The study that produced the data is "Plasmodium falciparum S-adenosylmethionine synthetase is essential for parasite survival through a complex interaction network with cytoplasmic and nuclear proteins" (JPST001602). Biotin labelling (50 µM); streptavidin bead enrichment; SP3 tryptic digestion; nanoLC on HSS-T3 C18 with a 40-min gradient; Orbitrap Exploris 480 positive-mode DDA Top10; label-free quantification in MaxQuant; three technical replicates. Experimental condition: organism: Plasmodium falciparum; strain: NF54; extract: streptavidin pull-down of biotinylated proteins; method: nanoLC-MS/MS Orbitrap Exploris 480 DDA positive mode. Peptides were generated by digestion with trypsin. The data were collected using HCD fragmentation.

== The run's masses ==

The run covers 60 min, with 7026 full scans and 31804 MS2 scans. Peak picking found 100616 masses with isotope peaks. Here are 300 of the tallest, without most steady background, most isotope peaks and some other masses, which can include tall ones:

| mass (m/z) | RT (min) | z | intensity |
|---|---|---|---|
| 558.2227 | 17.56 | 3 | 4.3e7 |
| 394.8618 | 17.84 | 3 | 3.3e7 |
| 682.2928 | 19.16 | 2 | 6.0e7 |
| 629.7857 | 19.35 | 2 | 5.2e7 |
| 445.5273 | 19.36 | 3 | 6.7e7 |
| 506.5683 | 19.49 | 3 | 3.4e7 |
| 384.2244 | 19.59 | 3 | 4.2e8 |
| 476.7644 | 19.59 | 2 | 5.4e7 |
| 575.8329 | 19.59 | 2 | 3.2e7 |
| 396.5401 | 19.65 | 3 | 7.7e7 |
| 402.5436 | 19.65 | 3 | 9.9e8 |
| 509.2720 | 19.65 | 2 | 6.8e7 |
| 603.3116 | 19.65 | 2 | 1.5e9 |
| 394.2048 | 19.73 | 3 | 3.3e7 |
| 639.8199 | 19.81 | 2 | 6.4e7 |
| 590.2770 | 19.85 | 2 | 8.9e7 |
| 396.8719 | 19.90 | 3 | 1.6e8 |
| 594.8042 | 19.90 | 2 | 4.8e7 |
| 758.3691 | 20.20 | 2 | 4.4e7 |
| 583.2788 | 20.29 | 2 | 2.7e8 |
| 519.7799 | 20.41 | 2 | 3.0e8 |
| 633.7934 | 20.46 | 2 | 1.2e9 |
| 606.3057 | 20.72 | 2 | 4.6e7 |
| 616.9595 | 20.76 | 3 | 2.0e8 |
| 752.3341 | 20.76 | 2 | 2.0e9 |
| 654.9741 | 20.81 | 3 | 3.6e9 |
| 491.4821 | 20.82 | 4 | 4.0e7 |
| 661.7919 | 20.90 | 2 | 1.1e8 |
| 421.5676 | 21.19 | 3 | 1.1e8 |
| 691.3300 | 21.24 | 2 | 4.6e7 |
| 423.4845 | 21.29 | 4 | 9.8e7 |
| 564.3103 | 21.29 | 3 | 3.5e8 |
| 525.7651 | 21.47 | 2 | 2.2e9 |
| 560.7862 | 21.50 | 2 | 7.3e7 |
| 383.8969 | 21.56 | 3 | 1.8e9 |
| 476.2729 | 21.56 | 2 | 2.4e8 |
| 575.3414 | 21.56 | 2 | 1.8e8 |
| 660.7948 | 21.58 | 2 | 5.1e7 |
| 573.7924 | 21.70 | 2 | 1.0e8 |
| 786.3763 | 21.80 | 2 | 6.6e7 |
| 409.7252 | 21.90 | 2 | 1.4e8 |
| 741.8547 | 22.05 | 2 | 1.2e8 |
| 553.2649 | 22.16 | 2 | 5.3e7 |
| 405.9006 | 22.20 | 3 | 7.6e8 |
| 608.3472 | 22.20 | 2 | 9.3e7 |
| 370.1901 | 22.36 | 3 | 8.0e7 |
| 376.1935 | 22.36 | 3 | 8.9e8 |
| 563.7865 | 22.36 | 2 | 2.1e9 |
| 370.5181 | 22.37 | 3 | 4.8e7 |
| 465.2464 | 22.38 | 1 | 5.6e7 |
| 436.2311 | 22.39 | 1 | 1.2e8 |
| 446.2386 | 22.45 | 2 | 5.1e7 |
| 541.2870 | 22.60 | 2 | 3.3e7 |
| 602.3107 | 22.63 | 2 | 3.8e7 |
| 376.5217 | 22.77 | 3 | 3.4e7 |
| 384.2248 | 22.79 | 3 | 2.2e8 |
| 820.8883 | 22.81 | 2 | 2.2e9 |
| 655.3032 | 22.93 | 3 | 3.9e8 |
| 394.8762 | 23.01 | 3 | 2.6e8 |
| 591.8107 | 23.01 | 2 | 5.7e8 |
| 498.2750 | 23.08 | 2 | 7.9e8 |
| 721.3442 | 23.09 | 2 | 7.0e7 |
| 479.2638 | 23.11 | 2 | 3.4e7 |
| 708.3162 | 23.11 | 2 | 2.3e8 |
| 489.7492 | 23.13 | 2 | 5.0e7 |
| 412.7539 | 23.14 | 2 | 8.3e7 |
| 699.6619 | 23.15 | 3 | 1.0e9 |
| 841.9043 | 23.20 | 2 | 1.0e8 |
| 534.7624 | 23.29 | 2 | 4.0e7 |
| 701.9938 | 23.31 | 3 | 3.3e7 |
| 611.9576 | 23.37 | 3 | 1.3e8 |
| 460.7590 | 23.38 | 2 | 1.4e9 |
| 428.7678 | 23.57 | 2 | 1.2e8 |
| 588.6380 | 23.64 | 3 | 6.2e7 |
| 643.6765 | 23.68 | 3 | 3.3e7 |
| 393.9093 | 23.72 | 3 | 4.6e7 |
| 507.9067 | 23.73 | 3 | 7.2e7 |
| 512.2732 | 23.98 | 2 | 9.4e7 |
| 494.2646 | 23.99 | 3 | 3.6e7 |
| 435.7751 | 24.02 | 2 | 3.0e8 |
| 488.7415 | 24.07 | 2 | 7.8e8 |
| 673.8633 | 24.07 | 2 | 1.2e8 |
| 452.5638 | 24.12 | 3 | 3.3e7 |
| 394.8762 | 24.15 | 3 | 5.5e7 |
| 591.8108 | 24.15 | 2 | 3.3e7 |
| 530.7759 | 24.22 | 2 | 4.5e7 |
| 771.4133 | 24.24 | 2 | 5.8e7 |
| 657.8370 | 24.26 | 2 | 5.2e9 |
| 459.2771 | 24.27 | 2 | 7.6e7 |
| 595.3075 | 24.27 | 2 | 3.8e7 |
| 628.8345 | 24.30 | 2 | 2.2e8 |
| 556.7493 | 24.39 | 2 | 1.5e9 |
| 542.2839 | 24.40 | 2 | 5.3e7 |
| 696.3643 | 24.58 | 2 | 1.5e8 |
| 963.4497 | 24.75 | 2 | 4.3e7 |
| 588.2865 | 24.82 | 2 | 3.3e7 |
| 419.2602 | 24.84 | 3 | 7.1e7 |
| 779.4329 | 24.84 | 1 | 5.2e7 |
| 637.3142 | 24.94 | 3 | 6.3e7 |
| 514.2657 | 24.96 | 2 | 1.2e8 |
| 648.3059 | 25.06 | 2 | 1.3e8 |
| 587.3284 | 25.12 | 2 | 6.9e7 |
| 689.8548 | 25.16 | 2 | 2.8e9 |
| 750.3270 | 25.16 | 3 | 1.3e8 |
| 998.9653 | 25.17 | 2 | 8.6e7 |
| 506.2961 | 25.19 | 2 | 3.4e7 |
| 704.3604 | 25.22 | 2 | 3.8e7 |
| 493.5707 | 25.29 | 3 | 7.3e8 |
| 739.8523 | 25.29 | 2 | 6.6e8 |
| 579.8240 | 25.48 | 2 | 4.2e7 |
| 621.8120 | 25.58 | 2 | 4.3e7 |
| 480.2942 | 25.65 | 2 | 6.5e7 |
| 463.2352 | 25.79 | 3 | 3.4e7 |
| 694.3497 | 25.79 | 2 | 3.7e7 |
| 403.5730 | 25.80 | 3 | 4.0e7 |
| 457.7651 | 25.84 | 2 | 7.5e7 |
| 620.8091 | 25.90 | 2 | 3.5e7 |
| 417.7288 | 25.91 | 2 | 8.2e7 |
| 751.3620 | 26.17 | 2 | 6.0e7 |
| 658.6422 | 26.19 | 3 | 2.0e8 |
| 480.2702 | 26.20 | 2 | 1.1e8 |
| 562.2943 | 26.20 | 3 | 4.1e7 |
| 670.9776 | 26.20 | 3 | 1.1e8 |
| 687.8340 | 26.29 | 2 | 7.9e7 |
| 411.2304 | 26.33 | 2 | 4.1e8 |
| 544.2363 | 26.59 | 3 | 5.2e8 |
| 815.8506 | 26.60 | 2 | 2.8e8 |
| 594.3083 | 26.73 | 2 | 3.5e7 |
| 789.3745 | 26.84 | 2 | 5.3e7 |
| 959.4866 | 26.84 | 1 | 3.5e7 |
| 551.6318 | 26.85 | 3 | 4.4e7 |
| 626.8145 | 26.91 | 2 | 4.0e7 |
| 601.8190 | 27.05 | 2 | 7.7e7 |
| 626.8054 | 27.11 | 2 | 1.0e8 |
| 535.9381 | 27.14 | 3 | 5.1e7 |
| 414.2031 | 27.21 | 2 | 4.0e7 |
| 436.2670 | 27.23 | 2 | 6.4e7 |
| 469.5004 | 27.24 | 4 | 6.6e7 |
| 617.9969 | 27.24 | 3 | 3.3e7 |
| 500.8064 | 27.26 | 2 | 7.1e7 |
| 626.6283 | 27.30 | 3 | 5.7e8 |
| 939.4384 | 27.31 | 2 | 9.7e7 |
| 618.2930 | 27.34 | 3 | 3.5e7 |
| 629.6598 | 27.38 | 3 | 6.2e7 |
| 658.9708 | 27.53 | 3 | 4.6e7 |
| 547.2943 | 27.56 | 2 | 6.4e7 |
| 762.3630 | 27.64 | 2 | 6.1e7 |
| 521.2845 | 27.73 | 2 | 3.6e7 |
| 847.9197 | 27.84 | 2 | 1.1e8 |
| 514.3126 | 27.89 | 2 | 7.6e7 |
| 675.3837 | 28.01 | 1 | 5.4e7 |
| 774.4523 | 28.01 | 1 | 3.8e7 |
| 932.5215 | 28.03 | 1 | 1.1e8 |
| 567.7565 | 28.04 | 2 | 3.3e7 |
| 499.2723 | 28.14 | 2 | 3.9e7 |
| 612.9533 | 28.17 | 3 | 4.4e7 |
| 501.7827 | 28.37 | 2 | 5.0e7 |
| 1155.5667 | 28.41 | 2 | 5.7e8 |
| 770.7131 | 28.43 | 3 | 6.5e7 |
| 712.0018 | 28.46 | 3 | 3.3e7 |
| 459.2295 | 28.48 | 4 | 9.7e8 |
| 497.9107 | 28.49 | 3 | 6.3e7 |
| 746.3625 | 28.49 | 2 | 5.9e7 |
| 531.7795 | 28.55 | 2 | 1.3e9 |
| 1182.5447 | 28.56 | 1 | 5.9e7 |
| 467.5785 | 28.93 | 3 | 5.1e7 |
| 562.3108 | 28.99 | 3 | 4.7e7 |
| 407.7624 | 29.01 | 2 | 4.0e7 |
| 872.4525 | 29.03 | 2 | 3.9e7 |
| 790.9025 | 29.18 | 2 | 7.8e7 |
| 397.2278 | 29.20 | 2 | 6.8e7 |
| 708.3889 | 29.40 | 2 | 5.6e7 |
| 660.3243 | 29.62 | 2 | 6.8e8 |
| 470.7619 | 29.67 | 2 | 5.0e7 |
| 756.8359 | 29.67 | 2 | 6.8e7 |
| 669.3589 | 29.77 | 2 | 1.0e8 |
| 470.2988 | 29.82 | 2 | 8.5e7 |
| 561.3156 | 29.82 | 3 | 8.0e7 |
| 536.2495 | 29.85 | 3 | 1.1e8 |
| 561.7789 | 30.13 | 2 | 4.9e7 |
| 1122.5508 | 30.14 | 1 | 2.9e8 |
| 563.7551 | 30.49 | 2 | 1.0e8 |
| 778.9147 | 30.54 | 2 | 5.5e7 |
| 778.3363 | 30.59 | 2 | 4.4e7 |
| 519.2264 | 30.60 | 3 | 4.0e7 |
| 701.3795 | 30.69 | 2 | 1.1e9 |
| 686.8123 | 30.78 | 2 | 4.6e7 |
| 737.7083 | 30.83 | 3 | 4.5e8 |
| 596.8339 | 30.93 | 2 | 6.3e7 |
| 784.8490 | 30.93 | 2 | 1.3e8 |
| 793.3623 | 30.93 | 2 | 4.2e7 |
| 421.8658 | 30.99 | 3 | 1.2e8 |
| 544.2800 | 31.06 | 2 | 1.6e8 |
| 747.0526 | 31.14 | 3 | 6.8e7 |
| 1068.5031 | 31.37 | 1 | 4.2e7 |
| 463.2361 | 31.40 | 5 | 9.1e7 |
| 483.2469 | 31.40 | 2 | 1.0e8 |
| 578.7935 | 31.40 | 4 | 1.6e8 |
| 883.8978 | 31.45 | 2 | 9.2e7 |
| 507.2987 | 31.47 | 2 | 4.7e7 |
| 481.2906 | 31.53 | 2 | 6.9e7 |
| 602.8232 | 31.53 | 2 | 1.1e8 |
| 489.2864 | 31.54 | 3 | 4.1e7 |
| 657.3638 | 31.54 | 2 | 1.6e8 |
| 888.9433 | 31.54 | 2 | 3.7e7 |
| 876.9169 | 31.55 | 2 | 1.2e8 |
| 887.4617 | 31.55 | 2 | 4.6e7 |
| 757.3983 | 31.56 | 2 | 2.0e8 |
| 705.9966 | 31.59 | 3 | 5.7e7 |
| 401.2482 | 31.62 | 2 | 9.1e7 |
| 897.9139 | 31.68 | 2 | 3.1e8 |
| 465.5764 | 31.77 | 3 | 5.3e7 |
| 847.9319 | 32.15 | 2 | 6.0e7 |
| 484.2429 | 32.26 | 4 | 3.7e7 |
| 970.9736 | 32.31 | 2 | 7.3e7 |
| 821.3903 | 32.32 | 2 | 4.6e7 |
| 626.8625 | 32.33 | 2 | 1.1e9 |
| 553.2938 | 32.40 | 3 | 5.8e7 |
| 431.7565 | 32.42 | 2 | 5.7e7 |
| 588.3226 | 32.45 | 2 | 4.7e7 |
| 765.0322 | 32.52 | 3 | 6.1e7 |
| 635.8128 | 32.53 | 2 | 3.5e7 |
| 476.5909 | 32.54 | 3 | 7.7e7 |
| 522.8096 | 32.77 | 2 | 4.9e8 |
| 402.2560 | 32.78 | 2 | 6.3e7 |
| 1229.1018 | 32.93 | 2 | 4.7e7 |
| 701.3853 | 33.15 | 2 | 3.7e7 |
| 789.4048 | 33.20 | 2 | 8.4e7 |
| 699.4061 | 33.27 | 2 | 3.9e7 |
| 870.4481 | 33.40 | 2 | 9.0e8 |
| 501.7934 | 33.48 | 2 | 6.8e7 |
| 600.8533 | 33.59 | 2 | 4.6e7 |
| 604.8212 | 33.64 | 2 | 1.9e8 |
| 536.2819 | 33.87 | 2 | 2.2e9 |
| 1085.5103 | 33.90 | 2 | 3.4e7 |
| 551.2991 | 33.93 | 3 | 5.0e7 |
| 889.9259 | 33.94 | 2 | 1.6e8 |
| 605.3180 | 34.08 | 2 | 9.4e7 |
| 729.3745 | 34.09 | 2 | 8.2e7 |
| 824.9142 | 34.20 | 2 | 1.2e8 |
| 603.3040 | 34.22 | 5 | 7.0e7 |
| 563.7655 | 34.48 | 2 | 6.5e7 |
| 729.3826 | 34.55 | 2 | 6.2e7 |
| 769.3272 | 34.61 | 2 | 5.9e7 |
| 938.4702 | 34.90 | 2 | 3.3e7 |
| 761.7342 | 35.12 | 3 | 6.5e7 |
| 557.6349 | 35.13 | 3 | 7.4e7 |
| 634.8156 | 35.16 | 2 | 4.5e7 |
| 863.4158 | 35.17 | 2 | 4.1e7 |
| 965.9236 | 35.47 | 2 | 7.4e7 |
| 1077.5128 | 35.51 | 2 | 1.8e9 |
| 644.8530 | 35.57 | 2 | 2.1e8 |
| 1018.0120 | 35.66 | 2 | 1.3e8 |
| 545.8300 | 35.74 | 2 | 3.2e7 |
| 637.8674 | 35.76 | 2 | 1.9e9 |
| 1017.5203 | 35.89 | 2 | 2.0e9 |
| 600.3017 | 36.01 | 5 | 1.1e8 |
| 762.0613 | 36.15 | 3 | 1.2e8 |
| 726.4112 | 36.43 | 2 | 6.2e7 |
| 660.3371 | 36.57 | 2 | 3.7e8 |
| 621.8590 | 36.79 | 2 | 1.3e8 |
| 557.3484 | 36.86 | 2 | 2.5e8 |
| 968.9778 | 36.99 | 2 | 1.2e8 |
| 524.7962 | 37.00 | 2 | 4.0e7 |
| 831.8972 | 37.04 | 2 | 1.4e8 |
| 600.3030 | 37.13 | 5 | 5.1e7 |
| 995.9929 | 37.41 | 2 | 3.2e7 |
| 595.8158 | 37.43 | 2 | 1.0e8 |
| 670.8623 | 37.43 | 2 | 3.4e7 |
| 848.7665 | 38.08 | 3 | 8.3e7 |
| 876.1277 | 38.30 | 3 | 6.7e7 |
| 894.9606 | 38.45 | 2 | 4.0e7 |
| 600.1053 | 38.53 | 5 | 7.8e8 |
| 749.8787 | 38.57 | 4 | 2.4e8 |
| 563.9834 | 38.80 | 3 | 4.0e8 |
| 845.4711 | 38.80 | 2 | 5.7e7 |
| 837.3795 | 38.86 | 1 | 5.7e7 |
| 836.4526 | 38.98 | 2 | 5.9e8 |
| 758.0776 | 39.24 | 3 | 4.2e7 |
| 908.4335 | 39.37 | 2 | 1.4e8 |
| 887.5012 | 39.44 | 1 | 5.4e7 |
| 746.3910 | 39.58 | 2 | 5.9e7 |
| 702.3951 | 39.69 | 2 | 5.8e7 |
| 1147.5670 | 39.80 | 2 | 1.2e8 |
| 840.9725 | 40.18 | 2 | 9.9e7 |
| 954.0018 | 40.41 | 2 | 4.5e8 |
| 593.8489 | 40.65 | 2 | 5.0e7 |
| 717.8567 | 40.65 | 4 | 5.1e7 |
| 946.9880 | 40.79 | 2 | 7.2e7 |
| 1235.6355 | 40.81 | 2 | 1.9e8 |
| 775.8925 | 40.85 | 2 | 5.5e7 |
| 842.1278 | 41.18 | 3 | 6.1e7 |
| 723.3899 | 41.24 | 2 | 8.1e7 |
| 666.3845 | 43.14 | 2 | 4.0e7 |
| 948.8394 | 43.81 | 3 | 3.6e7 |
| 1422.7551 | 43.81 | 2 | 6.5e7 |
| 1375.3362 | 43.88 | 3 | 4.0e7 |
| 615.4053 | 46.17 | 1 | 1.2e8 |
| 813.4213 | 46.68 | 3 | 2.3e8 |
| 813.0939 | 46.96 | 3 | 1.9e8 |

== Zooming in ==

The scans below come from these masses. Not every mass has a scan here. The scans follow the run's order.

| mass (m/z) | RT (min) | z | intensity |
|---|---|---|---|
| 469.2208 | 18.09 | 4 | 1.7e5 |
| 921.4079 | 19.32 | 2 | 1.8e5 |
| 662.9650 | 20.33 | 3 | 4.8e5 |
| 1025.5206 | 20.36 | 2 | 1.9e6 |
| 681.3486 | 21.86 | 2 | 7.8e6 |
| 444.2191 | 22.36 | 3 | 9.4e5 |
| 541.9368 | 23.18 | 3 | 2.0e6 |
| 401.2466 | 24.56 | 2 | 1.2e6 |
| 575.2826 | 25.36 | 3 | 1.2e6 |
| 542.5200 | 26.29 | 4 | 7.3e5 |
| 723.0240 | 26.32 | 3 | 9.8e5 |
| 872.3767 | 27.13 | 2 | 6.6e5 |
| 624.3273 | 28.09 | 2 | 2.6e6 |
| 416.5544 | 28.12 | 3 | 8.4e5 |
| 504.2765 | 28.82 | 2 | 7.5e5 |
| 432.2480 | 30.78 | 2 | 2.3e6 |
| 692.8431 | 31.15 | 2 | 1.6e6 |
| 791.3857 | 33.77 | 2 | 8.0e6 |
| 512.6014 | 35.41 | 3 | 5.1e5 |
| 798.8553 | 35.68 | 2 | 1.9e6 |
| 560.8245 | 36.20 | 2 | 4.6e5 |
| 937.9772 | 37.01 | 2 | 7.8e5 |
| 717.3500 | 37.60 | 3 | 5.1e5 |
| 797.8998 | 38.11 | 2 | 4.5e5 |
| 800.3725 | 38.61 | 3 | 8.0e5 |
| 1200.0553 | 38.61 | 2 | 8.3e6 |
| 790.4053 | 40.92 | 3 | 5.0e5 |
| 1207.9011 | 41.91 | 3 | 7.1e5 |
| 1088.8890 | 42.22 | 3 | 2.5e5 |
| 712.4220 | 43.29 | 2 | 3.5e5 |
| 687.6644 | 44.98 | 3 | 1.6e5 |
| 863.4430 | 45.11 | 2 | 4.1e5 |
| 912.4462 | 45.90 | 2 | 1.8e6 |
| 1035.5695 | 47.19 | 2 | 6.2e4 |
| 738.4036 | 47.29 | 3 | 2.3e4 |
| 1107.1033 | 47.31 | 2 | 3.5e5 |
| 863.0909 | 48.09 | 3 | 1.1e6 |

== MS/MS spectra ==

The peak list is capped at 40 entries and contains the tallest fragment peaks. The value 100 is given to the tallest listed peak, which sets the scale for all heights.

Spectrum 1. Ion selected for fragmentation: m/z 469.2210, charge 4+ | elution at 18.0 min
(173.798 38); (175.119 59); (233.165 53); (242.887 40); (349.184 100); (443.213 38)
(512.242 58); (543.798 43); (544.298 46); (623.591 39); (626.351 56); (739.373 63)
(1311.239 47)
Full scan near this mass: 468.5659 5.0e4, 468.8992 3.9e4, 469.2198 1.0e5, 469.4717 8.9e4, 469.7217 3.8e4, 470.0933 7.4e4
Call: FNHELNENHNIYSSR
Match probability: 90%
Peak identities: y1 at 175.119, y3 at 349.184, y4 at 512.242, y6 at 739.373

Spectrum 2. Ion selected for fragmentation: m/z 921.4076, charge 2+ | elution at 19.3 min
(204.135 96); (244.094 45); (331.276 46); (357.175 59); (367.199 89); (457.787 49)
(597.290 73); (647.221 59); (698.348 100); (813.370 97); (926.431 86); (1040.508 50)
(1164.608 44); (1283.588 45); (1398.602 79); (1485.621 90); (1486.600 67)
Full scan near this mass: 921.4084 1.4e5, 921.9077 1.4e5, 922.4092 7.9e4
Call: IDQSDENNLDTTEYGK
Match probability: 99%
Peak identities: y2 at 204.135, internal-DQ at 244.094, b3 at 357.175, y3 at 367.199, y5 at 597.290, y6 at 698.348, y7 at 813.370, y8 at 926.431, y9 at 1040.508, y11 at 1283.588, y12 at 1398.602, y13 at 1485.621

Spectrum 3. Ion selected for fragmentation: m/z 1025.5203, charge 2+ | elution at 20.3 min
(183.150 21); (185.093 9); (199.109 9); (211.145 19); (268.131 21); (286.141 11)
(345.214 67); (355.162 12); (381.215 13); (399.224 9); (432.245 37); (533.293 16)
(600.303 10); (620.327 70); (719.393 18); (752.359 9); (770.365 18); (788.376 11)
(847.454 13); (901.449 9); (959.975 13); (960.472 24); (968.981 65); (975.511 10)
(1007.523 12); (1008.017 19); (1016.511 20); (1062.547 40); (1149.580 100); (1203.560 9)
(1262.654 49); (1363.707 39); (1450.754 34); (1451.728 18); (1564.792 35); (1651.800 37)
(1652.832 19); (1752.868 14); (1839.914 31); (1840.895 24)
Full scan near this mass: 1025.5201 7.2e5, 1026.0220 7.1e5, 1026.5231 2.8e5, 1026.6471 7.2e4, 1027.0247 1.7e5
Call: IPSTSNSTLSSQQVSTSPTK
Match probability: 99%
Peak identities: a2 at 183.150, internal-PS at 185.093, internal-PT at 199.109, b2 at 211.145, internal-PST-H2O at 268.131, internal-PST at 286.141, y3 at 345.214, b4-H2O at 381.215, b4 at 399.224, y4 at 432.245, y5 at 533.293, b6 at 600.303, y6 at 620.327, y7 at 719.393, b8-H2O at 770.365, b8 at 788.376, y8 at 847.454, b9 at 901.449, y19-H2O++ at 959.975, y19-NH3++ at 960.472, y19++ at 968.981, y9 at 975.511, parent-H2O++ at 1016.511, y10 at 1062.547, y11 at 1149.580, y12 at 1262.654, y13 at 1363.707, y14 at 1450.754, y15 at 1564.792, y16 at 1651.800, y17 at 1752.868, y18 at 1839.914

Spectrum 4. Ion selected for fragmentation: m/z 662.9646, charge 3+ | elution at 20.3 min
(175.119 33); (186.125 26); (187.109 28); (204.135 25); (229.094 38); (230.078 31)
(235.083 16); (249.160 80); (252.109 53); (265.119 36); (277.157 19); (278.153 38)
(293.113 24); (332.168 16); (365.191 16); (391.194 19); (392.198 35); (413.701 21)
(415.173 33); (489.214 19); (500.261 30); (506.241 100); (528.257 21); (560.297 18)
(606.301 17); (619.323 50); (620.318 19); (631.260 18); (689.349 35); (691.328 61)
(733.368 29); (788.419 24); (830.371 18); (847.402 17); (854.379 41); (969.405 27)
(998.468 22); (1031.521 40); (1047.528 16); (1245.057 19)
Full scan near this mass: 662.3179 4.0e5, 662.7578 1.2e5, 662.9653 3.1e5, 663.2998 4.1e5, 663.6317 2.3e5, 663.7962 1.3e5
Call: YINHYYN[+0.9840]GNNNINNMK
Match probability: 85%
Peak identities: internal-NN at 229.094, a2 at 249.160, internal-NH at 252.109, b2 at 277.157, y2 at 278.153, internal-INH at 365.191, b3 at 391.194, y3 at 392.198, internal-NHY at 415.173, y4-NH3 at 489.214, a4 at 500.261, y4 at 506.241, b4 at 528.257, y5 at 619.323, b5 at 691.328, y6 at 733.368, y7-NH3 at 830.371, y7 at 847.402, b6 at 854.379, b7 at 969.405

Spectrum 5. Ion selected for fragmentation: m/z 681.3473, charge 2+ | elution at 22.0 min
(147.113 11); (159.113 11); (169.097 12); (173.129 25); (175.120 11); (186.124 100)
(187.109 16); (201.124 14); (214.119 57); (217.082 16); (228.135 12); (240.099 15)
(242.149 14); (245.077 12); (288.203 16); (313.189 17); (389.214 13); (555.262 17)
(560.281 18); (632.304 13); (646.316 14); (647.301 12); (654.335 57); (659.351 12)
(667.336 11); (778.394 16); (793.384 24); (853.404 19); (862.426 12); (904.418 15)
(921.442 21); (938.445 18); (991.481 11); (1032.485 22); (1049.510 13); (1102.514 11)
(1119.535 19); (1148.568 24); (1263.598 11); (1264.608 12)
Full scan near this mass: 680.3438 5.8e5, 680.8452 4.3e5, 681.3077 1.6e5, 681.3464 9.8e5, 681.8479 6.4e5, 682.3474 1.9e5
Call: NVVQQFEQNQK
Match probability: 99%
Peak identities: y1 at 147.113, a2 at 186.124, b2 at 214.119, internal-VQ at 228.135, b3 at 313.189, y3 at 389.214, y5 at 646.316, y6 at 793.384, y7-NH3 at 904.418, y7 at 921.442, y8-NH3 at 1032.485, y8 at 1049.510, y9 at 1148.568

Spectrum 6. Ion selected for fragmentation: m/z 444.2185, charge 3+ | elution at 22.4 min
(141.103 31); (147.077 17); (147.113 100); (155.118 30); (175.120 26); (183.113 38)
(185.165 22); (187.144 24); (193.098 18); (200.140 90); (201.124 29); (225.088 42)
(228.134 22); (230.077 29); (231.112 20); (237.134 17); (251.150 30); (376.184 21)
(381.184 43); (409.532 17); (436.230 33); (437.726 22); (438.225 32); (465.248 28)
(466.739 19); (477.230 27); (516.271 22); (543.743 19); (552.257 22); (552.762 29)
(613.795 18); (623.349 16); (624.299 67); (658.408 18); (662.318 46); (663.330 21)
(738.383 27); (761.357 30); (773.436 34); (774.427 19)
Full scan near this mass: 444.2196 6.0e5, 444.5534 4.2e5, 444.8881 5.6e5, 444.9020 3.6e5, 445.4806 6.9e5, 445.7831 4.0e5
Call: NINDLHFTNDK
Match probability: 99%
Peak identities: y1 at 147.113, a2 at 200.140, b2 at 228.134, y3 at 376.184, y6++ at 381.184, y7++ at 437.726, y4 at 477.230, y9-NH3++ at 543.743, y9++ at 552.257, y9++ isotope at 552.762, y5 at 624.299, y6 at 761.357

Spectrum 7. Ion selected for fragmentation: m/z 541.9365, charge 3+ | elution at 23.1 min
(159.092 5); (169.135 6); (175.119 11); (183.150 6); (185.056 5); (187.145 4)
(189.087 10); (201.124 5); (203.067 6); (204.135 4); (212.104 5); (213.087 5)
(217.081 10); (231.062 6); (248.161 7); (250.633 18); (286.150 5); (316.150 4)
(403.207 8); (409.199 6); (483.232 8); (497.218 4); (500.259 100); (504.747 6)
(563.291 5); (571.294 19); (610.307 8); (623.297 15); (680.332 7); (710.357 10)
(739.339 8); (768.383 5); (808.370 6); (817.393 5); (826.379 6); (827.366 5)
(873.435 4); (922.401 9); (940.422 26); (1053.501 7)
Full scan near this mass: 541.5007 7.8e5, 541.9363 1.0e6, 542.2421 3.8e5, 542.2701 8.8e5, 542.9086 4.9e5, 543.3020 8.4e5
Call: LMDHIESNLAPNNR
Match probability: 99%
Peak identities: y1 at 175.119, internal-ES-CO at 189.087, internal-PN at 212.104, internal-ES at 217.081, y4++ at 250.633, y5++ at 286.150, y3 at 403.207, y4-NH3 at 483.232, b4 at 497.218, y4 at 500.259, y5 at 571.294, b5 at 610.307, b6 at 739.339, b7-H2O at 808.370, b7 at 826.379, b8-H2O at 922.401, b8 at 940.422, b9 at 1053.501

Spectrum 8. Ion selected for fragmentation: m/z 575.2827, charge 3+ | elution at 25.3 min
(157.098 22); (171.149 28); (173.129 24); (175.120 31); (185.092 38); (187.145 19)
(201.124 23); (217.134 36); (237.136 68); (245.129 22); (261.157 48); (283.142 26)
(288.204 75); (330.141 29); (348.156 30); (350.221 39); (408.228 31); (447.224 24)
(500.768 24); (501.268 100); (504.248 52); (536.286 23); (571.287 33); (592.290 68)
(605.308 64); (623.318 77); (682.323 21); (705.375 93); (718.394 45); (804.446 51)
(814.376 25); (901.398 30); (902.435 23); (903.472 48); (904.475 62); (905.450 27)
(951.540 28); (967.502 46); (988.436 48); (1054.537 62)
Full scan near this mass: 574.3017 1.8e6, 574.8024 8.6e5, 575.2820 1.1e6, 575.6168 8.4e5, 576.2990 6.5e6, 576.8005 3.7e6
Call: VHIADSISSDQYFNK
Match probability: 99%
Peak identities: b2 at 237.136, y2 at 261.157, b3 at 350.221, y3 at 408.228, b10-H2O++ at 504.248, b5 at 536.286, y4 at 571.287, b6-H2O at 605.308, b6 at 623.318, y5-NH3 at 682.323, b7-H2O at 718.394, y6 at 814.376, y8 at 988.436

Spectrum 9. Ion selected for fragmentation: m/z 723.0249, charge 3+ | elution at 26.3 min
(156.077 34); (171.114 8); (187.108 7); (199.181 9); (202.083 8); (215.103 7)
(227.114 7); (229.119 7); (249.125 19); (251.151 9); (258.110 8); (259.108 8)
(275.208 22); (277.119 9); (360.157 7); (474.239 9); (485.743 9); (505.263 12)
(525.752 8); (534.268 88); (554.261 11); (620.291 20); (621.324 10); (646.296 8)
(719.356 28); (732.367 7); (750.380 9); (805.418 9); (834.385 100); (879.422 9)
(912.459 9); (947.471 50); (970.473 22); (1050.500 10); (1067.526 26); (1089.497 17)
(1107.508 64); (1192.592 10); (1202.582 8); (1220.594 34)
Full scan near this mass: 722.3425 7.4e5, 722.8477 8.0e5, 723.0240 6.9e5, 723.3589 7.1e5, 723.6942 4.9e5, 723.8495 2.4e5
Call: EQIHLEEGGGGLIDVDDDKK
Match probability: 99%
Peak identities: internal-GL at 171.114, y3-NH3++ at 187.108, internal-DV at 215.103, internal-ID at 229.119, internal-IH at 251.151, b2 at 258.110, y2 at 275.208, y8++ at 474.239, y4 at 505.263, b10++ at 525.752, b11++ at 554.261, y5 at 620.291, y6 at 719.356, b6-H2O at 732.367, b6 at 750.380, y7 at 834.385, b7 at 879.422, y8 at 947.471, b11-H2O at 1089.497, b11 at 1107.508, a12 at 1192.592, b12-H2O at 1202.582, b12 at 1220.594

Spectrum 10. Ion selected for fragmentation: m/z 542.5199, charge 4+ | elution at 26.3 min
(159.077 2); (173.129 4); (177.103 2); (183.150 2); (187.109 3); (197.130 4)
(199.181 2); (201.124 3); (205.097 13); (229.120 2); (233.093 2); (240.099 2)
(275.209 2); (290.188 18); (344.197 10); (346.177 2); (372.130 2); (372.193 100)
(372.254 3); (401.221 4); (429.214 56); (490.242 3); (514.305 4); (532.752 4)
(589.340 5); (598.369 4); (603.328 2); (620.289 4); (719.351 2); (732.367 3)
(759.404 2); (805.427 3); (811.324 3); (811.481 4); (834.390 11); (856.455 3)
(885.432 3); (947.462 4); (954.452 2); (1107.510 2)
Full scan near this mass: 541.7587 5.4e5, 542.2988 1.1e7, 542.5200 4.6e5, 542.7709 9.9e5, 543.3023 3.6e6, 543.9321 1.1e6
The same neutral mass as scan 9, at another charge and at about the same time. The peaks in common include scan 9's b11, y2, y5, y6, y7 and y8.
Call: EQIHLEEGGGGLIDVDDDKK
Match probability: 90%
Peak identities: y3-NH3++ at 187.109, b2-H2O at 240.099, y2 at 275.209, b4-H2O at 490.242, b5-H2O at 603.328, y5 at 620.289, y6 at 719.351, b6-H2O at 732.367, y7 at 834.390, y8 at 947.462, b11 at 1107.510

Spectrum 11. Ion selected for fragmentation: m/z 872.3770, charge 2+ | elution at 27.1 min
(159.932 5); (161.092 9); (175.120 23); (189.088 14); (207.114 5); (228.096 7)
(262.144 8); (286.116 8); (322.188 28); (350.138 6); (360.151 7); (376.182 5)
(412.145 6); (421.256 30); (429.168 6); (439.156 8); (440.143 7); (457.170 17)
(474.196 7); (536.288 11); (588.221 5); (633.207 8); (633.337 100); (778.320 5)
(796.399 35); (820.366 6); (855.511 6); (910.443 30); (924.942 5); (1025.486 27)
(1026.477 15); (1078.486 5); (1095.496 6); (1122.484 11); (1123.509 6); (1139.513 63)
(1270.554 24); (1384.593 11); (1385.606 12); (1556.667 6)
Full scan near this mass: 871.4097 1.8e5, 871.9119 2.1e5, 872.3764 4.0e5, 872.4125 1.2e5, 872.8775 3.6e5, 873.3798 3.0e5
Call: STGNNMNDNYPDVFR
Match probability: 99%
Peak identities: a2 at 161.092, y1 at 175.120, b2 at 189.088, b3-H2O at 228.096, internal-GNN at 286.116, y2 at 322.188, b4 at 360.151, y3 at 421.256, b5-NH3 at 457.170, b5 at 474.196, y4 at 536.288, y5 at 633.337, y6 at 796.399, y7 at 910.443, y9-NH3 at 1122.484, y9 at 1139.513, y10 at 1270.554, y11 at 1384.593, y11 isotope at 1385.606

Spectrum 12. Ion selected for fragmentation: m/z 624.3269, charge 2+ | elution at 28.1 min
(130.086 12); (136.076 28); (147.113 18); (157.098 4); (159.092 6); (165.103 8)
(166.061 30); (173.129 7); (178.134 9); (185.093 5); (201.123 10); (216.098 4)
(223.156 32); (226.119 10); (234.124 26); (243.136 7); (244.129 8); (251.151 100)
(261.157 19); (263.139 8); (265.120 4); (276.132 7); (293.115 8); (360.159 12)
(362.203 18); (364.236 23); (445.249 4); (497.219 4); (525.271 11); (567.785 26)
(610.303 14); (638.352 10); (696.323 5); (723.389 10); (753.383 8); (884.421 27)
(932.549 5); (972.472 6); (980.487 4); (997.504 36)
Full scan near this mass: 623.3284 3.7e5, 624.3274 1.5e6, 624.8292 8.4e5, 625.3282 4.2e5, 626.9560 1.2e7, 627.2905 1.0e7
Call: LHLMDIYTNK
Match probability: 99%
Peak identities: y1-NH3 at 130.086, Y immonium at 136.076, y1 at 147.113, internal-TN at 216.098, a2 at 223.156, y2-NH3 at 244.129, b2 at 251.151, y2 at 261.157, internal-YT at 265.120, internal-LMD at 360.159, y3 at 362.203, b3 at 364.236, internal-HLMD at 497.219, y4 at 525.271, y9++ at 567.785, b5 at 610.303, y5 at 638.352, b6 at 723.389, y6 at 753.383, y7 at 884.421, y8-NH3 at 980.487, y8 at 997.504

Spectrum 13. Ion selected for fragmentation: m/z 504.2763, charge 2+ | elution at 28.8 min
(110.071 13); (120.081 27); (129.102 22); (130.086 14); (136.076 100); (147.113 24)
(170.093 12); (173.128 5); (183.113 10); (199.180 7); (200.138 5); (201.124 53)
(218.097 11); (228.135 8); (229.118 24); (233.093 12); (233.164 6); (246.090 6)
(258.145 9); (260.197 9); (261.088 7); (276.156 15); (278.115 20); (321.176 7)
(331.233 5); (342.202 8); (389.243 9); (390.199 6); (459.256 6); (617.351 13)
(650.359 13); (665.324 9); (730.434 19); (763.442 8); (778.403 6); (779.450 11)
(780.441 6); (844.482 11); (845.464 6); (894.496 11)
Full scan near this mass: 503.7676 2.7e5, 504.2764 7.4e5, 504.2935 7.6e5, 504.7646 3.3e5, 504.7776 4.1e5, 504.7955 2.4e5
Call: YNLIDIEK
Match probability: 99%
Peak identities: y1-H2O at 129.102, y1-NH3 at 130.086, Y immonium at 136.076, y1 at 147.113, internal-NL-CO at 200.138, internal-ID-CO at 201.124, internal-NL at 228.135, internal-ID at 229.118, y2-H2O at 258.145, b2-NH3 at 261.088, y2 at 276.156, b2 at 278.115, internal-LID at 342.202, y3 at 389.243, y5 at 617.351, y6 at 730.434, y7 at 844.482

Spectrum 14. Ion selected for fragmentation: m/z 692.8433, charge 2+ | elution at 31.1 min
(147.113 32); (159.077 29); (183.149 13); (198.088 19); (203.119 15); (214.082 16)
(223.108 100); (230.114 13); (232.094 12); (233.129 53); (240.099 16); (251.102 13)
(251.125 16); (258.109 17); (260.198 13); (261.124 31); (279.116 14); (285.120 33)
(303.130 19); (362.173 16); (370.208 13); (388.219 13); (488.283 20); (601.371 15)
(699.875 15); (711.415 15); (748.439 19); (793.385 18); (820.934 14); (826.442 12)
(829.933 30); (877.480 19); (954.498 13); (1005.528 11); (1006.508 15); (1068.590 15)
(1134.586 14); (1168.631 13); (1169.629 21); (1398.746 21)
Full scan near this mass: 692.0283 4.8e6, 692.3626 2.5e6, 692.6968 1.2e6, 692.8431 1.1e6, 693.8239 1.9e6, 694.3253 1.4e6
Call: SYEQEFLNNLK
Match probability: 99%
Peak identities: y1 at 147.113, a2 at 223.108, b2 at 251.102, y2 at 260.198, y4 at 488.283, y5 at 601.371, y6 at 748.439, y7 at 877.480, y8 at 1005.528, y9 at 1134.586

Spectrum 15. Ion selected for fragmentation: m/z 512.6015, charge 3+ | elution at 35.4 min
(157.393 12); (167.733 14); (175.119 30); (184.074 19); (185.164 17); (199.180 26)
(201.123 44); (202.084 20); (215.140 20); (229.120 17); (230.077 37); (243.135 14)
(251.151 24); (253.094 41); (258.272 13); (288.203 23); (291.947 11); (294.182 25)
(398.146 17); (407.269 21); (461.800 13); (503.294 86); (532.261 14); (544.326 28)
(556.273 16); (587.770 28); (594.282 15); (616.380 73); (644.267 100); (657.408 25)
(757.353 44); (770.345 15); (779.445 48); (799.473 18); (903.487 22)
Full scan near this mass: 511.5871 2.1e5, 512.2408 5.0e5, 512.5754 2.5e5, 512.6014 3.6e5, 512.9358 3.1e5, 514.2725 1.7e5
Call: HDYLDIYLTNLR
Match probability: 99%
Peak identities: y1 at 175.119, internal-LD-CO at 201.123, internal-LT at 215.140, internal-LD at 229.120, b2 at 253.094, y2 at 288.203, b3-H2O at 398.146, y4 at 503.294, y5 at 616.380, b5 at 644.267, b6 at 757.353, y6 at 779.445

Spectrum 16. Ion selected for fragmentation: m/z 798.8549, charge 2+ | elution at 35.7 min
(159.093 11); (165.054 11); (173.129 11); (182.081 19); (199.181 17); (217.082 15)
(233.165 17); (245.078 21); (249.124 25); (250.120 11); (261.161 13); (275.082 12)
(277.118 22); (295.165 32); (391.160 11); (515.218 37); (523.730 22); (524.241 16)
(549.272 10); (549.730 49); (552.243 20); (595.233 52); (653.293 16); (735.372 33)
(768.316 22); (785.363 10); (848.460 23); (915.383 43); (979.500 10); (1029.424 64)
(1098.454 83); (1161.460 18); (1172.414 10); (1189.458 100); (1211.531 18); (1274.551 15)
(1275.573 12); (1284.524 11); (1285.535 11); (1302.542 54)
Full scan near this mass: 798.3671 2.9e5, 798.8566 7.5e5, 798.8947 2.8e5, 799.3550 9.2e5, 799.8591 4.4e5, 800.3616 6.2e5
Call: DEGLHTDFNC[+57.0215]LIY
Match probability: 99%
Peak identities: y1 at 182.081, a2 at 217.082, b2 at 245.078, internal-NC[+57.0215] at 275.082, y2 at 295.165, b9++ at 515.218, b5 at 552.243, b10++ at 595.233, b6 at 653.293, b7 at 768.316, b8 at 915.383, b9 at 1029.424, a10 at 1161.460, b10 at 1189.458, a11 at 1274.551, b11-H2O at 1284.524, b11-H2O isotope at 1285.535, b11 at 1302.542

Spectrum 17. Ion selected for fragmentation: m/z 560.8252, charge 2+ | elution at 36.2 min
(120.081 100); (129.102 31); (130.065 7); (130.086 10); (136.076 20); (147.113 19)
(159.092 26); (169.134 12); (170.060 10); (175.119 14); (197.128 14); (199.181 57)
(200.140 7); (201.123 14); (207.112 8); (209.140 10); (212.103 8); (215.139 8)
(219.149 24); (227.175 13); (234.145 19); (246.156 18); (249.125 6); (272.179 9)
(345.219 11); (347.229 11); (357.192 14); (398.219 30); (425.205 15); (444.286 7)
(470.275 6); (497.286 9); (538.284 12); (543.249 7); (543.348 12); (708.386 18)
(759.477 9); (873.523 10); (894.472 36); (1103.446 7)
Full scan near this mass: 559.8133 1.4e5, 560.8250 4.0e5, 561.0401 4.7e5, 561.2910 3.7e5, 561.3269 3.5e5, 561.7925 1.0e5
Call: IIWGIIYDK
Match probability: 99%
Peak identities: y1-H2O at 129.102, y1-NH3 at 130.086, Y immonium at 136.076, y1 at 147.113, W immonium at 159.092, a2 at 199.181, b2 at 227.175, internal-IWG at 357.192, y3 at 425.205, b4 at 470.275, y4 at 538.284, y6 at 708.386, y7 at 894.472

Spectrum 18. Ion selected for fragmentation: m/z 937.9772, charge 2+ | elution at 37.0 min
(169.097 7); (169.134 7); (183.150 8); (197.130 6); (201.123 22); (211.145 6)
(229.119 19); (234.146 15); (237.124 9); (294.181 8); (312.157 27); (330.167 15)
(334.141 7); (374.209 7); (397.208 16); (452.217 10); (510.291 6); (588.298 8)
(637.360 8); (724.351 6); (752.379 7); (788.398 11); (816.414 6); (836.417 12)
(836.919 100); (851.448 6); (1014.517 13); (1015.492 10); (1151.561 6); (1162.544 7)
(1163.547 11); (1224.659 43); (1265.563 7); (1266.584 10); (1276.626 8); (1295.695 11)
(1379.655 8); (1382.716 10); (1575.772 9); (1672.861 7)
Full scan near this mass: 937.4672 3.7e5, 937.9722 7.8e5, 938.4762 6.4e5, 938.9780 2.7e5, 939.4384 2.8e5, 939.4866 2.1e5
Call: DLTYSAPIYVDVEYVK
Match probability: 99%
Peak identities: a2 at 201.123, b2 at 229.119, b3-H2O at 312.157, b3 at 330.167, internal-PIY at 374.209, y5 at 637.360, y6 at 752.379, y7 at 851.448, y8 at 1014.517, y10 at 1224.659, y11 at 1295.695, y12 at 1382.716

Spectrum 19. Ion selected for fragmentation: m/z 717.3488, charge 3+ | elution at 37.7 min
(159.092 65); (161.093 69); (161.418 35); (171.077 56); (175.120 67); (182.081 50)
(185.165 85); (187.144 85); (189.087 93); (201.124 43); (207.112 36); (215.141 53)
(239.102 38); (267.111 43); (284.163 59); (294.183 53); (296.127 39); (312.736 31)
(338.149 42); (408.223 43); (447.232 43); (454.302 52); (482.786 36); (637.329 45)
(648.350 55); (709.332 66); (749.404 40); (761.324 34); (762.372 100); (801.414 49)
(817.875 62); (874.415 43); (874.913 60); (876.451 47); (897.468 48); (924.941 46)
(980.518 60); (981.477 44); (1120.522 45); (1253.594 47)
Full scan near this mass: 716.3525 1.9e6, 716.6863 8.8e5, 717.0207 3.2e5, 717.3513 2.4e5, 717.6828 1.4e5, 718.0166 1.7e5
Call: STLTLLNDHDSLMWDNFK
Match probability: 90%
Peak identities: W immonium at 159.092, a2 at 161.093, b2-H2O at 171.077, b2 at 189.087, b3-H2O at 284.163, y2 at 294.183, y3 at 408.223, y5 at 709.332, y12++ at 761.324, y13++ at 817.875, y14++ at 874.415, y14++ isotope at 874.913, y15++ at 924.941, y16++ at 981.477

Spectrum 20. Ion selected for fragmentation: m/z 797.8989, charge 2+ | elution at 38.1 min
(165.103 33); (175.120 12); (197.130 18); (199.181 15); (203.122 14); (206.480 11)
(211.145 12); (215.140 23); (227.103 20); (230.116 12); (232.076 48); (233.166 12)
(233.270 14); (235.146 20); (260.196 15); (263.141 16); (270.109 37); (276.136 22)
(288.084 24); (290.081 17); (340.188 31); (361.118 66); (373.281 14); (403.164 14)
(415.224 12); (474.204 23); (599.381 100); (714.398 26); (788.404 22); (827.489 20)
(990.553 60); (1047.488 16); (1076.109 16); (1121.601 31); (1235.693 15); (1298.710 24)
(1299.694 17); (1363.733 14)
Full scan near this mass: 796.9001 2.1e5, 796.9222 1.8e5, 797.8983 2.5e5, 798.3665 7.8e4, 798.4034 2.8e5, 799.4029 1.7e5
Call: AC[+57.0215]ELMYLDPELIK
Match probability: 99%
Peak identities: internal-PE at 227.103, b2 at 232.076, y2 at 260.196, internal-C[+57.0215]E at 290.081, internal-PEL at 340.188, b3 at 361.118, y3 at 373.281, internal-C[+57.0215]EL at 403.164, b4 at 474.204, y5 at 599.381, y6 at 714.398, y7 at 827.489, y8 at 990.553, y9 at 1121.601, y11 at 1363.733

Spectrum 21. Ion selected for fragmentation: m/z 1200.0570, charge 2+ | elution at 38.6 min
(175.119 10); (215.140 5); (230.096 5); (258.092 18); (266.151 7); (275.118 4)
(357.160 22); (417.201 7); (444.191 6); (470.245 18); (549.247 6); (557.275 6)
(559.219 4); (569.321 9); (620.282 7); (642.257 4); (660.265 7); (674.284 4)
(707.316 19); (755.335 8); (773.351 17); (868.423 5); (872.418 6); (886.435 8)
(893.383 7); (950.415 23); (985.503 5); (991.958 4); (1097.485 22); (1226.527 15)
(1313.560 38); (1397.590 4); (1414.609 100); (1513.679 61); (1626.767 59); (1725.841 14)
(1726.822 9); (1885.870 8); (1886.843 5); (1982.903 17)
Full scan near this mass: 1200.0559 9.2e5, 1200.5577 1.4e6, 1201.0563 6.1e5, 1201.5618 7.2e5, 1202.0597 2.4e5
Call: ITDSPC[+57.0215]VLVTSEFGWSANMER
Match probability: 99%
Peak identities: y1 at 175.119, b2 at 215.140, internal-PC[+57.0215]-CO at 230.096, internal-PC[+57.0215] at 258.092, internal-PC[+57.0215]V at 357.160, b4 at 417.201, internal-SPC[+57.0215]V at 444.191, internal-PC[+57.0215]VL at 470.245, y4 at 549.247, y5 at 620.282, b6 at 674.284, y6 at 707.316, b7-H2O at 755.335, b7 at 773.351, b8-H2O at 868.423, b8 at 886.435, y8 at 950.415, b9 at 985.503, y17++ at 991.958, y9 at 1097.485, y10 at 1226.527, y11 at 1313.560, y12-NH3 at 1397.590, y12 at 1414.609, y13 at 1513.679, y14 at 1626.767, y15 at 1725.841, y16 at 1885.870, y17 at 1982.903

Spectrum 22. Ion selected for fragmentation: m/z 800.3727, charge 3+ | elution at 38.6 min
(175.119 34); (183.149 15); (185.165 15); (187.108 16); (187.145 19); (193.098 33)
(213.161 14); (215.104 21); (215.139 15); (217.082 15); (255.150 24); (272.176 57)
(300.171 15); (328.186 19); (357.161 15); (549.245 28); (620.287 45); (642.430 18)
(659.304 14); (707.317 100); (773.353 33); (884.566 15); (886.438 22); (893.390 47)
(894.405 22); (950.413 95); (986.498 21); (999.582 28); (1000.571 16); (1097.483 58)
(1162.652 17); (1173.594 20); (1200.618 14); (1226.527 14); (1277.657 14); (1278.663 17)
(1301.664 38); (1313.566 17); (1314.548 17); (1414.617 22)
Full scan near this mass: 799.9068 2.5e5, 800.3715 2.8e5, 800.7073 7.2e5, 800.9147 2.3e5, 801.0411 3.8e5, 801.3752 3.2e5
The same neutral mass as scan 21, in a different charge state and at about the same time. The peaks in common include that scan's y4, y5, y6, y8, y9, y10, y11 and y12.
Call: ITDSPC[+57.0215]VLVTSEFGWSANMER
Match probability: 99%
Peak identities: y1 at 175.119, internal-VL-CO at 185.165, a2 at 187.145, internal-VL at 213.161, b2 at 215.139, internal-TD at 217.082, internal-PC[+57.0215]V at 357.161, y4 at 549.245, y5 at 620.287, y6 at 707.317, b7 at 773.353, b8 at 886.438, y7 at 893.390, y8 at 950.413, y9 at 1097.483, b11 at 1173.594, y10 at 1226.527, y11 at 1313.566, y12 at 1414.617

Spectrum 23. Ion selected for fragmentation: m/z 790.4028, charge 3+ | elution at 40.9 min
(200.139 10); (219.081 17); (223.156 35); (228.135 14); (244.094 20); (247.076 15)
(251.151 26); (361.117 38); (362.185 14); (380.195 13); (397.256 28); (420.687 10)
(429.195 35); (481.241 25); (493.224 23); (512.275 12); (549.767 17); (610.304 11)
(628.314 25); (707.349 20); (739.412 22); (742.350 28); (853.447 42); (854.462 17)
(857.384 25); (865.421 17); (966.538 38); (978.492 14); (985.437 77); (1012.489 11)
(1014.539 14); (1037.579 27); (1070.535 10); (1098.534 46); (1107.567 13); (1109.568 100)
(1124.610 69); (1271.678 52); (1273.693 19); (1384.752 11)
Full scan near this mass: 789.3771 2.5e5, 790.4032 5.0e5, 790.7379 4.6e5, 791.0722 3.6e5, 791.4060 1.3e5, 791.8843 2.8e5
Call: HIETFNDQLFSALNNLDHIK
Match probability: 99%
Peak identities: internal-LN-CO at 200.139, a2 at 223.156, internal-LN at 228.135, internal-DQ at 244.094, b2 at 251.151, b3-H2O at 362.185, b3 at 380.195, y3 at 397.256, b7-NH3++ at 420.687, b7++ at 429.195, b4 at 481.241, b8++ at 493.224, b9++ at 549.767, b5-H2O at 610.304, b5 at 628.314, y6 at 739.412, b6 at 742.350, y7 at 853.447, b7 at 857.384, y8 at 966.538, b8 at 985.437, y9 at 1037.579, a9 at 1070.535, b9 at 1098.534, y10-NH3 at 1107.567, y10 at 1124.610, y11 at 1271.678, y12 at 1384.752

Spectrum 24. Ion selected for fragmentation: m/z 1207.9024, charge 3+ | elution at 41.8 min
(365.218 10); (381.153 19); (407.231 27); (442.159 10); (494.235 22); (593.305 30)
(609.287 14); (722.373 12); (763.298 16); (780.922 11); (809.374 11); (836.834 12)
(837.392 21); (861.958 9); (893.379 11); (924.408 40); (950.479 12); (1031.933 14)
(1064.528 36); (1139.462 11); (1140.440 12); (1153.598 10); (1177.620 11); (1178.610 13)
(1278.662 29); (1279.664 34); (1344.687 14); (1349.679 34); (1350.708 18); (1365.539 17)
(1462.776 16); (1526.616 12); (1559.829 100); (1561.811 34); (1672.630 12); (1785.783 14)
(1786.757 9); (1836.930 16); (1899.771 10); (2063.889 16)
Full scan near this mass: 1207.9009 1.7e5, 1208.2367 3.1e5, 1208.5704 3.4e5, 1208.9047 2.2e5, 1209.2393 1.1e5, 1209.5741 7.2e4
Call: NEHLVSEDPNDDC[+57.0215]FINYPLATINLDISDPYK
Match probability: 99%
Peak identities: b3 at 381.153, y3 at 407.231, internal-DPND at 442.159, b4 at 494.235, b5 at 593.305, y5 at 609.287, y6 at 722.373, b13++ at 763.298, b7 at 809.374, b14++ at 836.834, y7 at 837.392, y15++ at 861.958, b15++ at 893.379, b8 at 924.408, y8 at 950.479, b17++ at 1031.933, y9 at 1064.528, y10 at 1177.620, y11 at 1278.662, y11 isotope at 1279.664, y12 at 1349.679, b12 at 1365.539, y13 at 1462.776, y14 at 1559.829, b14 at 1672.630, y16 at 1836.930, b16 at 1899.771

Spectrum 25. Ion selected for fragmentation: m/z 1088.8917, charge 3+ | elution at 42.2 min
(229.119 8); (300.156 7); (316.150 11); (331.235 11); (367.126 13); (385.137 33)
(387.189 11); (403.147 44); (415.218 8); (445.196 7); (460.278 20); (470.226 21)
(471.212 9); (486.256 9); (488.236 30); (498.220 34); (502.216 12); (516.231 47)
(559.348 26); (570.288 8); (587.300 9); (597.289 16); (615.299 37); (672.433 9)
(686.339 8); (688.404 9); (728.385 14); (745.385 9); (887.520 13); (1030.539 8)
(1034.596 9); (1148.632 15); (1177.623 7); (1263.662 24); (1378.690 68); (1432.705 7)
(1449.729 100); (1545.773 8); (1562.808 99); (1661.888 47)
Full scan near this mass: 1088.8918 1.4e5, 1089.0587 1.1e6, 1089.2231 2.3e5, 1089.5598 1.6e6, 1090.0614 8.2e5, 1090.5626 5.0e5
Call: AM[+15.9949]GINGTEVAKEASDIVLADDNFNTIVEAIK
Match probability: 90%
Peak identities: internal-EV at 229.119, internal-EVA at 300.156, internal-SDI at 316.150, y3 at 331.235, internal-GTEV at 387.189, internal-EASD at 403.147, internal-SDIV at 415.218, y4 at 460.278, y5 at 559.348, y6 at 672.433, y8 at 887.520, y9 at 1034.596, y10 at 1148.632, y11 at 1263.662, y12 at 1378.690, y13-NH3 at 1432.705, y13 at 1449.729, y14-NH3 at 1545.773, y14 at 1562.808, y15 at 1661.888

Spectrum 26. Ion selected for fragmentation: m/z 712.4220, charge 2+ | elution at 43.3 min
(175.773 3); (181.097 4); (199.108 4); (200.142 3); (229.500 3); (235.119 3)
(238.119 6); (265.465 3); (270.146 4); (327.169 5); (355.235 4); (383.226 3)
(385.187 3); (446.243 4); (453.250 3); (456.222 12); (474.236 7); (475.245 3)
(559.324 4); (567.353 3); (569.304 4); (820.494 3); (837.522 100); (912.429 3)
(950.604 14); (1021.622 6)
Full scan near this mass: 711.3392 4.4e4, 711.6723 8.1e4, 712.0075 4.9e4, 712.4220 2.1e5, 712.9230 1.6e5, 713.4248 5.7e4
Call: FGPTAIPLPLLER
Match probability: 90%
Peak identities: internal-PT-H2O at 181.097, internal-PT at 199.108, internal-PTA at 270.146, internal-GPTA at 327.169, internal-PTAI at 383.226, b4-H2O at 385.187, a5 at 446.243, b5-H2O at 456.222, b5 at 474.236, b6-H2O at 569.304, y7-NH3 at 820.494, y7 at 837.522, y8 at 950.604, y9 at 1021.622

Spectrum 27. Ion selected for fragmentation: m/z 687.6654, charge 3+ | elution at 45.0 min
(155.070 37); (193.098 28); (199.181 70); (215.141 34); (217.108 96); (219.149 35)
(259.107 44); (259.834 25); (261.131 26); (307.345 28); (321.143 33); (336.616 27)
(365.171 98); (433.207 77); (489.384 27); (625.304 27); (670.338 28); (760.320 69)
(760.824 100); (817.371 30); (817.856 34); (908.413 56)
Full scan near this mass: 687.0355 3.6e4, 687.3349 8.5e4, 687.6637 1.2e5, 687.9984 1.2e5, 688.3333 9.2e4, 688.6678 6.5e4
Call: none found

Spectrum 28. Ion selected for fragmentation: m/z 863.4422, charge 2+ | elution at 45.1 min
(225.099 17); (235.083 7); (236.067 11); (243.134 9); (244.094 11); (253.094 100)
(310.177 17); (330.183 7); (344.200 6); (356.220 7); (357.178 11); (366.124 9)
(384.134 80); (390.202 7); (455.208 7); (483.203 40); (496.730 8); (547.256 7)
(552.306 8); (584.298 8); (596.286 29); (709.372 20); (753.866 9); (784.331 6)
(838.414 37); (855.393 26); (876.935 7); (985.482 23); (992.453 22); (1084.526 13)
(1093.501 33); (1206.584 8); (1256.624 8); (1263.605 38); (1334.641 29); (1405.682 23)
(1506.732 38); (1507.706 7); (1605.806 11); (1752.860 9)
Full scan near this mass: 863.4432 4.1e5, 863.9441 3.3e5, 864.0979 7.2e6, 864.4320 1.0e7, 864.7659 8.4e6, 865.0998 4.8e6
Call: NELITDFLSGNIFDK
Match probability: 60%
Peak identities: b2 at 244.094, b3 at 357.178, y11 at 1256.624
Probable second peptide in the scan: DHMVLLEFVTAAGITHGMDELYK, 3+, precursor 864.10. Ions: b2 at 253.094, y2 at 310.177, b3 at 384.134, b4 at 483.203, y4 at 552.306, b5 at 596.286, b6 at 709.372, b7 at 838.414, y7 at 855.393, b8 at 985.482, y8 at 992.453, y9 at 1093.501, y10 at 1206.584, y11 at 1263.605, y12 at 1334.641, y13 at 1405.682, y14 at 1506.732, y16 at 1752.860

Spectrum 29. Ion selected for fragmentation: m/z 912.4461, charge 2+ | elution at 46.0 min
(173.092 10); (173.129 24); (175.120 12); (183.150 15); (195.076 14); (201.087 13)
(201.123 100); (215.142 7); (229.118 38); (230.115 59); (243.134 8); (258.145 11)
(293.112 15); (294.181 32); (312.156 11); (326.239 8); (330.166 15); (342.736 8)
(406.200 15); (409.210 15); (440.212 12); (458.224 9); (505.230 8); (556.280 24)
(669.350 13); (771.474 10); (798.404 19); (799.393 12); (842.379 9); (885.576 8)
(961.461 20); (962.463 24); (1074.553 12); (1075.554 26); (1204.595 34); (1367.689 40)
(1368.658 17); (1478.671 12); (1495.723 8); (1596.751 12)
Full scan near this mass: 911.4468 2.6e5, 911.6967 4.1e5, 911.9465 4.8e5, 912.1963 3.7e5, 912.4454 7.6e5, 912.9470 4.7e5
Call: DITQYELYELFDFK
Match probability: 99%
Peak identities: a2 at 201.123, b2 at 229.118, internal-TQ at 230.115, internal-EL at 243.134, internal-YE at 293.112, y2 at 294.181, b3-H2O at 312.156, b3 at 330.166, internal-YEL at 406.200, y3 at 409.210, b4-H2O at 440.212, b4 at 458.224, internal-ELFD at 505.230, y4 at 556.280, y6 at 798.404, y7 at 961.461, y8 at 1074.553

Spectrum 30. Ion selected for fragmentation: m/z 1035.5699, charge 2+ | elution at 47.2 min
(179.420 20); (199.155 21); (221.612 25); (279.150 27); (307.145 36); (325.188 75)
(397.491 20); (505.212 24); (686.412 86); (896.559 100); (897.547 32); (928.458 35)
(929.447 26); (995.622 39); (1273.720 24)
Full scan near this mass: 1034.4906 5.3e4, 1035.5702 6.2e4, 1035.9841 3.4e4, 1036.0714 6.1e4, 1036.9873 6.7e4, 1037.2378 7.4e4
Call: PLNLTEEMFVPIPSELLK
Match probability: 90%
Peak identities: b3 at 325.188, y6 at 686.412, y8 at 896.559, b8 at 928.458, y9 at 995.622, y11 at 1273.720

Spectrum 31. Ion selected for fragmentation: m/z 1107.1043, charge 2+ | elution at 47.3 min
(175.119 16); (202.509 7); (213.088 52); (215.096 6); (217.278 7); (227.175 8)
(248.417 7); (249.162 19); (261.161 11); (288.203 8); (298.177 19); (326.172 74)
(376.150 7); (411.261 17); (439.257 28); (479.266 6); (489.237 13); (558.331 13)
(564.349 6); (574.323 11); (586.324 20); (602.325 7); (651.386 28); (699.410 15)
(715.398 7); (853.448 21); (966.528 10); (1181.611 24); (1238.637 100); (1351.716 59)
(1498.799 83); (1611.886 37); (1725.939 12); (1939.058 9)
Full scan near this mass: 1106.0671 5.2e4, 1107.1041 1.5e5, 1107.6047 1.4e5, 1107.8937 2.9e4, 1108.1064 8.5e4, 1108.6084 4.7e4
Call: IYPDIIFLGSQISDSYLLR
Match probability: 99%
Peak identities: y1 at 175.119, internal-PD at 213.088, internal-II at 227.175, a2 at 249.162, internal-IF at 261.161, y2 at 288.203, internal-PDI at 326.172, internal-YPD at 376.150, internal-PDII at 439.257, b4 at 489.237, y4 at 564.349, a5 at 574.323, internal-PDIIF at 586.324, b5 at 602.325, y5 at 651.386, internal-PDIIFL at 699.410, b6 at 715.398, y7 at 853.448, y8 at 966.528, y10 at 1181.611, y11 at 1238.637, y12 at 1351.716, y13 at 1498.799, y14 at 1611.886

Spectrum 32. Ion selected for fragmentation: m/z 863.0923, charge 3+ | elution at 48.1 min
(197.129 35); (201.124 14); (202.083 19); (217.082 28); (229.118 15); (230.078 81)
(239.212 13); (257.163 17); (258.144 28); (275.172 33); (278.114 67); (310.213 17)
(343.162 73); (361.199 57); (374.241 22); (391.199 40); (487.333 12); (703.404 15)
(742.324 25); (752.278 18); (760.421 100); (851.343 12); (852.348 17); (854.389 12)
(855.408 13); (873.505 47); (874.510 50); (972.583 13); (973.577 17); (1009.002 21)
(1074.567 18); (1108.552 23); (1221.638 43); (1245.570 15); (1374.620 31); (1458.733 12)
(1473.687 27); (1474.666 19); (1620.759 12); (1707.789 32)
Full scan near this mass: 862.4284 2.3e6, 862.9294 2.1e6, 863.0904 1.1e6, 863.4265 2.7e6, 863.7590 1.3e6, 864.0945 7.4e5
Call: NDIVEPVISFVEENFIHEDWR
Match probability: 99%
Peak identities: a2 at 202.083, b2 at 230.078, internal-PVI at 310.213, b3 at 343.162, y2 at 361.199, y5 at 742.324, y13++ at 854.389, y6 at 855.408, y16++ at 1009.002, y9 at 1245.570, y10 at 1374.620, y11 at 1473.687, y12 at 1620.759, y13 at 1707.789

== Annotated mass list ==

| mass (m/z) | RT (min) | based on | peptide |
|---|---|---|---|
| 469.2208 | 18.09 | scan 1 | FNHELNENHNIYSSR |
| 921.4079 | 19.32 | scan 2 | IDQSDENNLDTTEYGK |
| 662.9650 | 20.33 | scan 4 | YINHYYN[+0.9840]GNNNINNMK |
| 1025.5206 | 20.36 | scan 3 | IPSTSNSTLSSQQVSTSPTK |
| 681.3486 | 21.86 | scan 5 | NVVQQFEQNQK |
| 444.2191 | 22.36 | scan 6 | NINDLHFTNDK |
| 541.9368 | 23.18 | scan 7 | LMDHIESNLAPNNR |
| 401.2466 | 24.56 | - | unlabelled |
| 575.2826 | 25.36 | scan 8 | VHIADSISSDQYFNK |
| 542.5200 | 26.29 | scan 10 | EQIHLEEGGGGLIDVDDDKK |
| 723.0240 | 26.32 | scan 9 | EQIHLEEGGGGLIDVDDDKK |
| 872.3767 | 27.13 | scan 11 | STGNNMNDNYPDVFR |
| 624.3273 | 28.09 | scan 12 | LHLMDIYTNK |
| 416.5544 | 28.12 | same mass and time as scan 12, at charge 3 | LHLMDIYTNK |
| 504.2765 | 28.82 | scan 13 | YNLIDIEK |
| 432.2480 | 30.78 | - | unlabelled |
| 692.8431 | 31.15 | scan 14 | SYEQEFLNNLK |
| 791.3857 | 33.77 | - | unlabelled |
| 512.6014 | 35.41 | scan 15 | HDYLDIYLTNLR |
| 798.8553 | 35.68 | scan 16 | DEGLHTDFNC[+57.0215]LIY |
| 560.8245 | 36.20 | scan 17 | IIWGIIYDK |
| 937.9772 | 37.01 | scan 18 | DLTYSAPIYVDVEYVK |
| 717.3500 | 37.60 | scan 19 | STLTLLNDHDSLMWDNFK |
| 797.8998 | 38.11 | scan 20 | AC[+57.0215]ELMYLDPELIK |
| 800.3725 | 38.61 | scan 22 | ITDSPC[+57.0215]VLVTSEFGWSANMER |
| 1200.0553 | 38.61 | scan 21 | ITDSPC[+57.0215]VLVTSEFGWSANMER |
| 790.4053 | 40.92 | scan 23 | HIETFNDQLFSALNNLDHIK |
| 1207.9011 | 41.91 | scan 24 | NEHLVSEDPNDDC[+57.0215]FINYPLATINLDISDPYK |
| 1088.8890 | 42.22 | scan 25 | AM[+15.9949]GINGTEVAKEASDIVLADDNFNTIVEAIK |
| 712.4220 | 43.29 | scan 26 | FGPTAIPLPLLER |
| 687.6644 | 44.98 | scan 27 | unlabelled |
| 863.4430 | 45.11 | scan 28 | NELITDFLSGNIFDK (uncertain) |
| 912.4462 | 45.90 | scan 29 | DITQYELYELFDFK |
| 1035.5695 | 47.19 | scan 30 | PLNLTEEMFVPIPSELLK |
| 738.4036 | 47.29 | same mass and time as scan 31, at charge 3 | IYPDIIFLGSQISDSYLLR |
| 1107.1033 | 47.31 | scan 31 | IYPDIIFLGSQISDSYLLR |
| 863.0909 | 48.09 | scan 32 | NDIVEPVISFVEENFIHEDWR |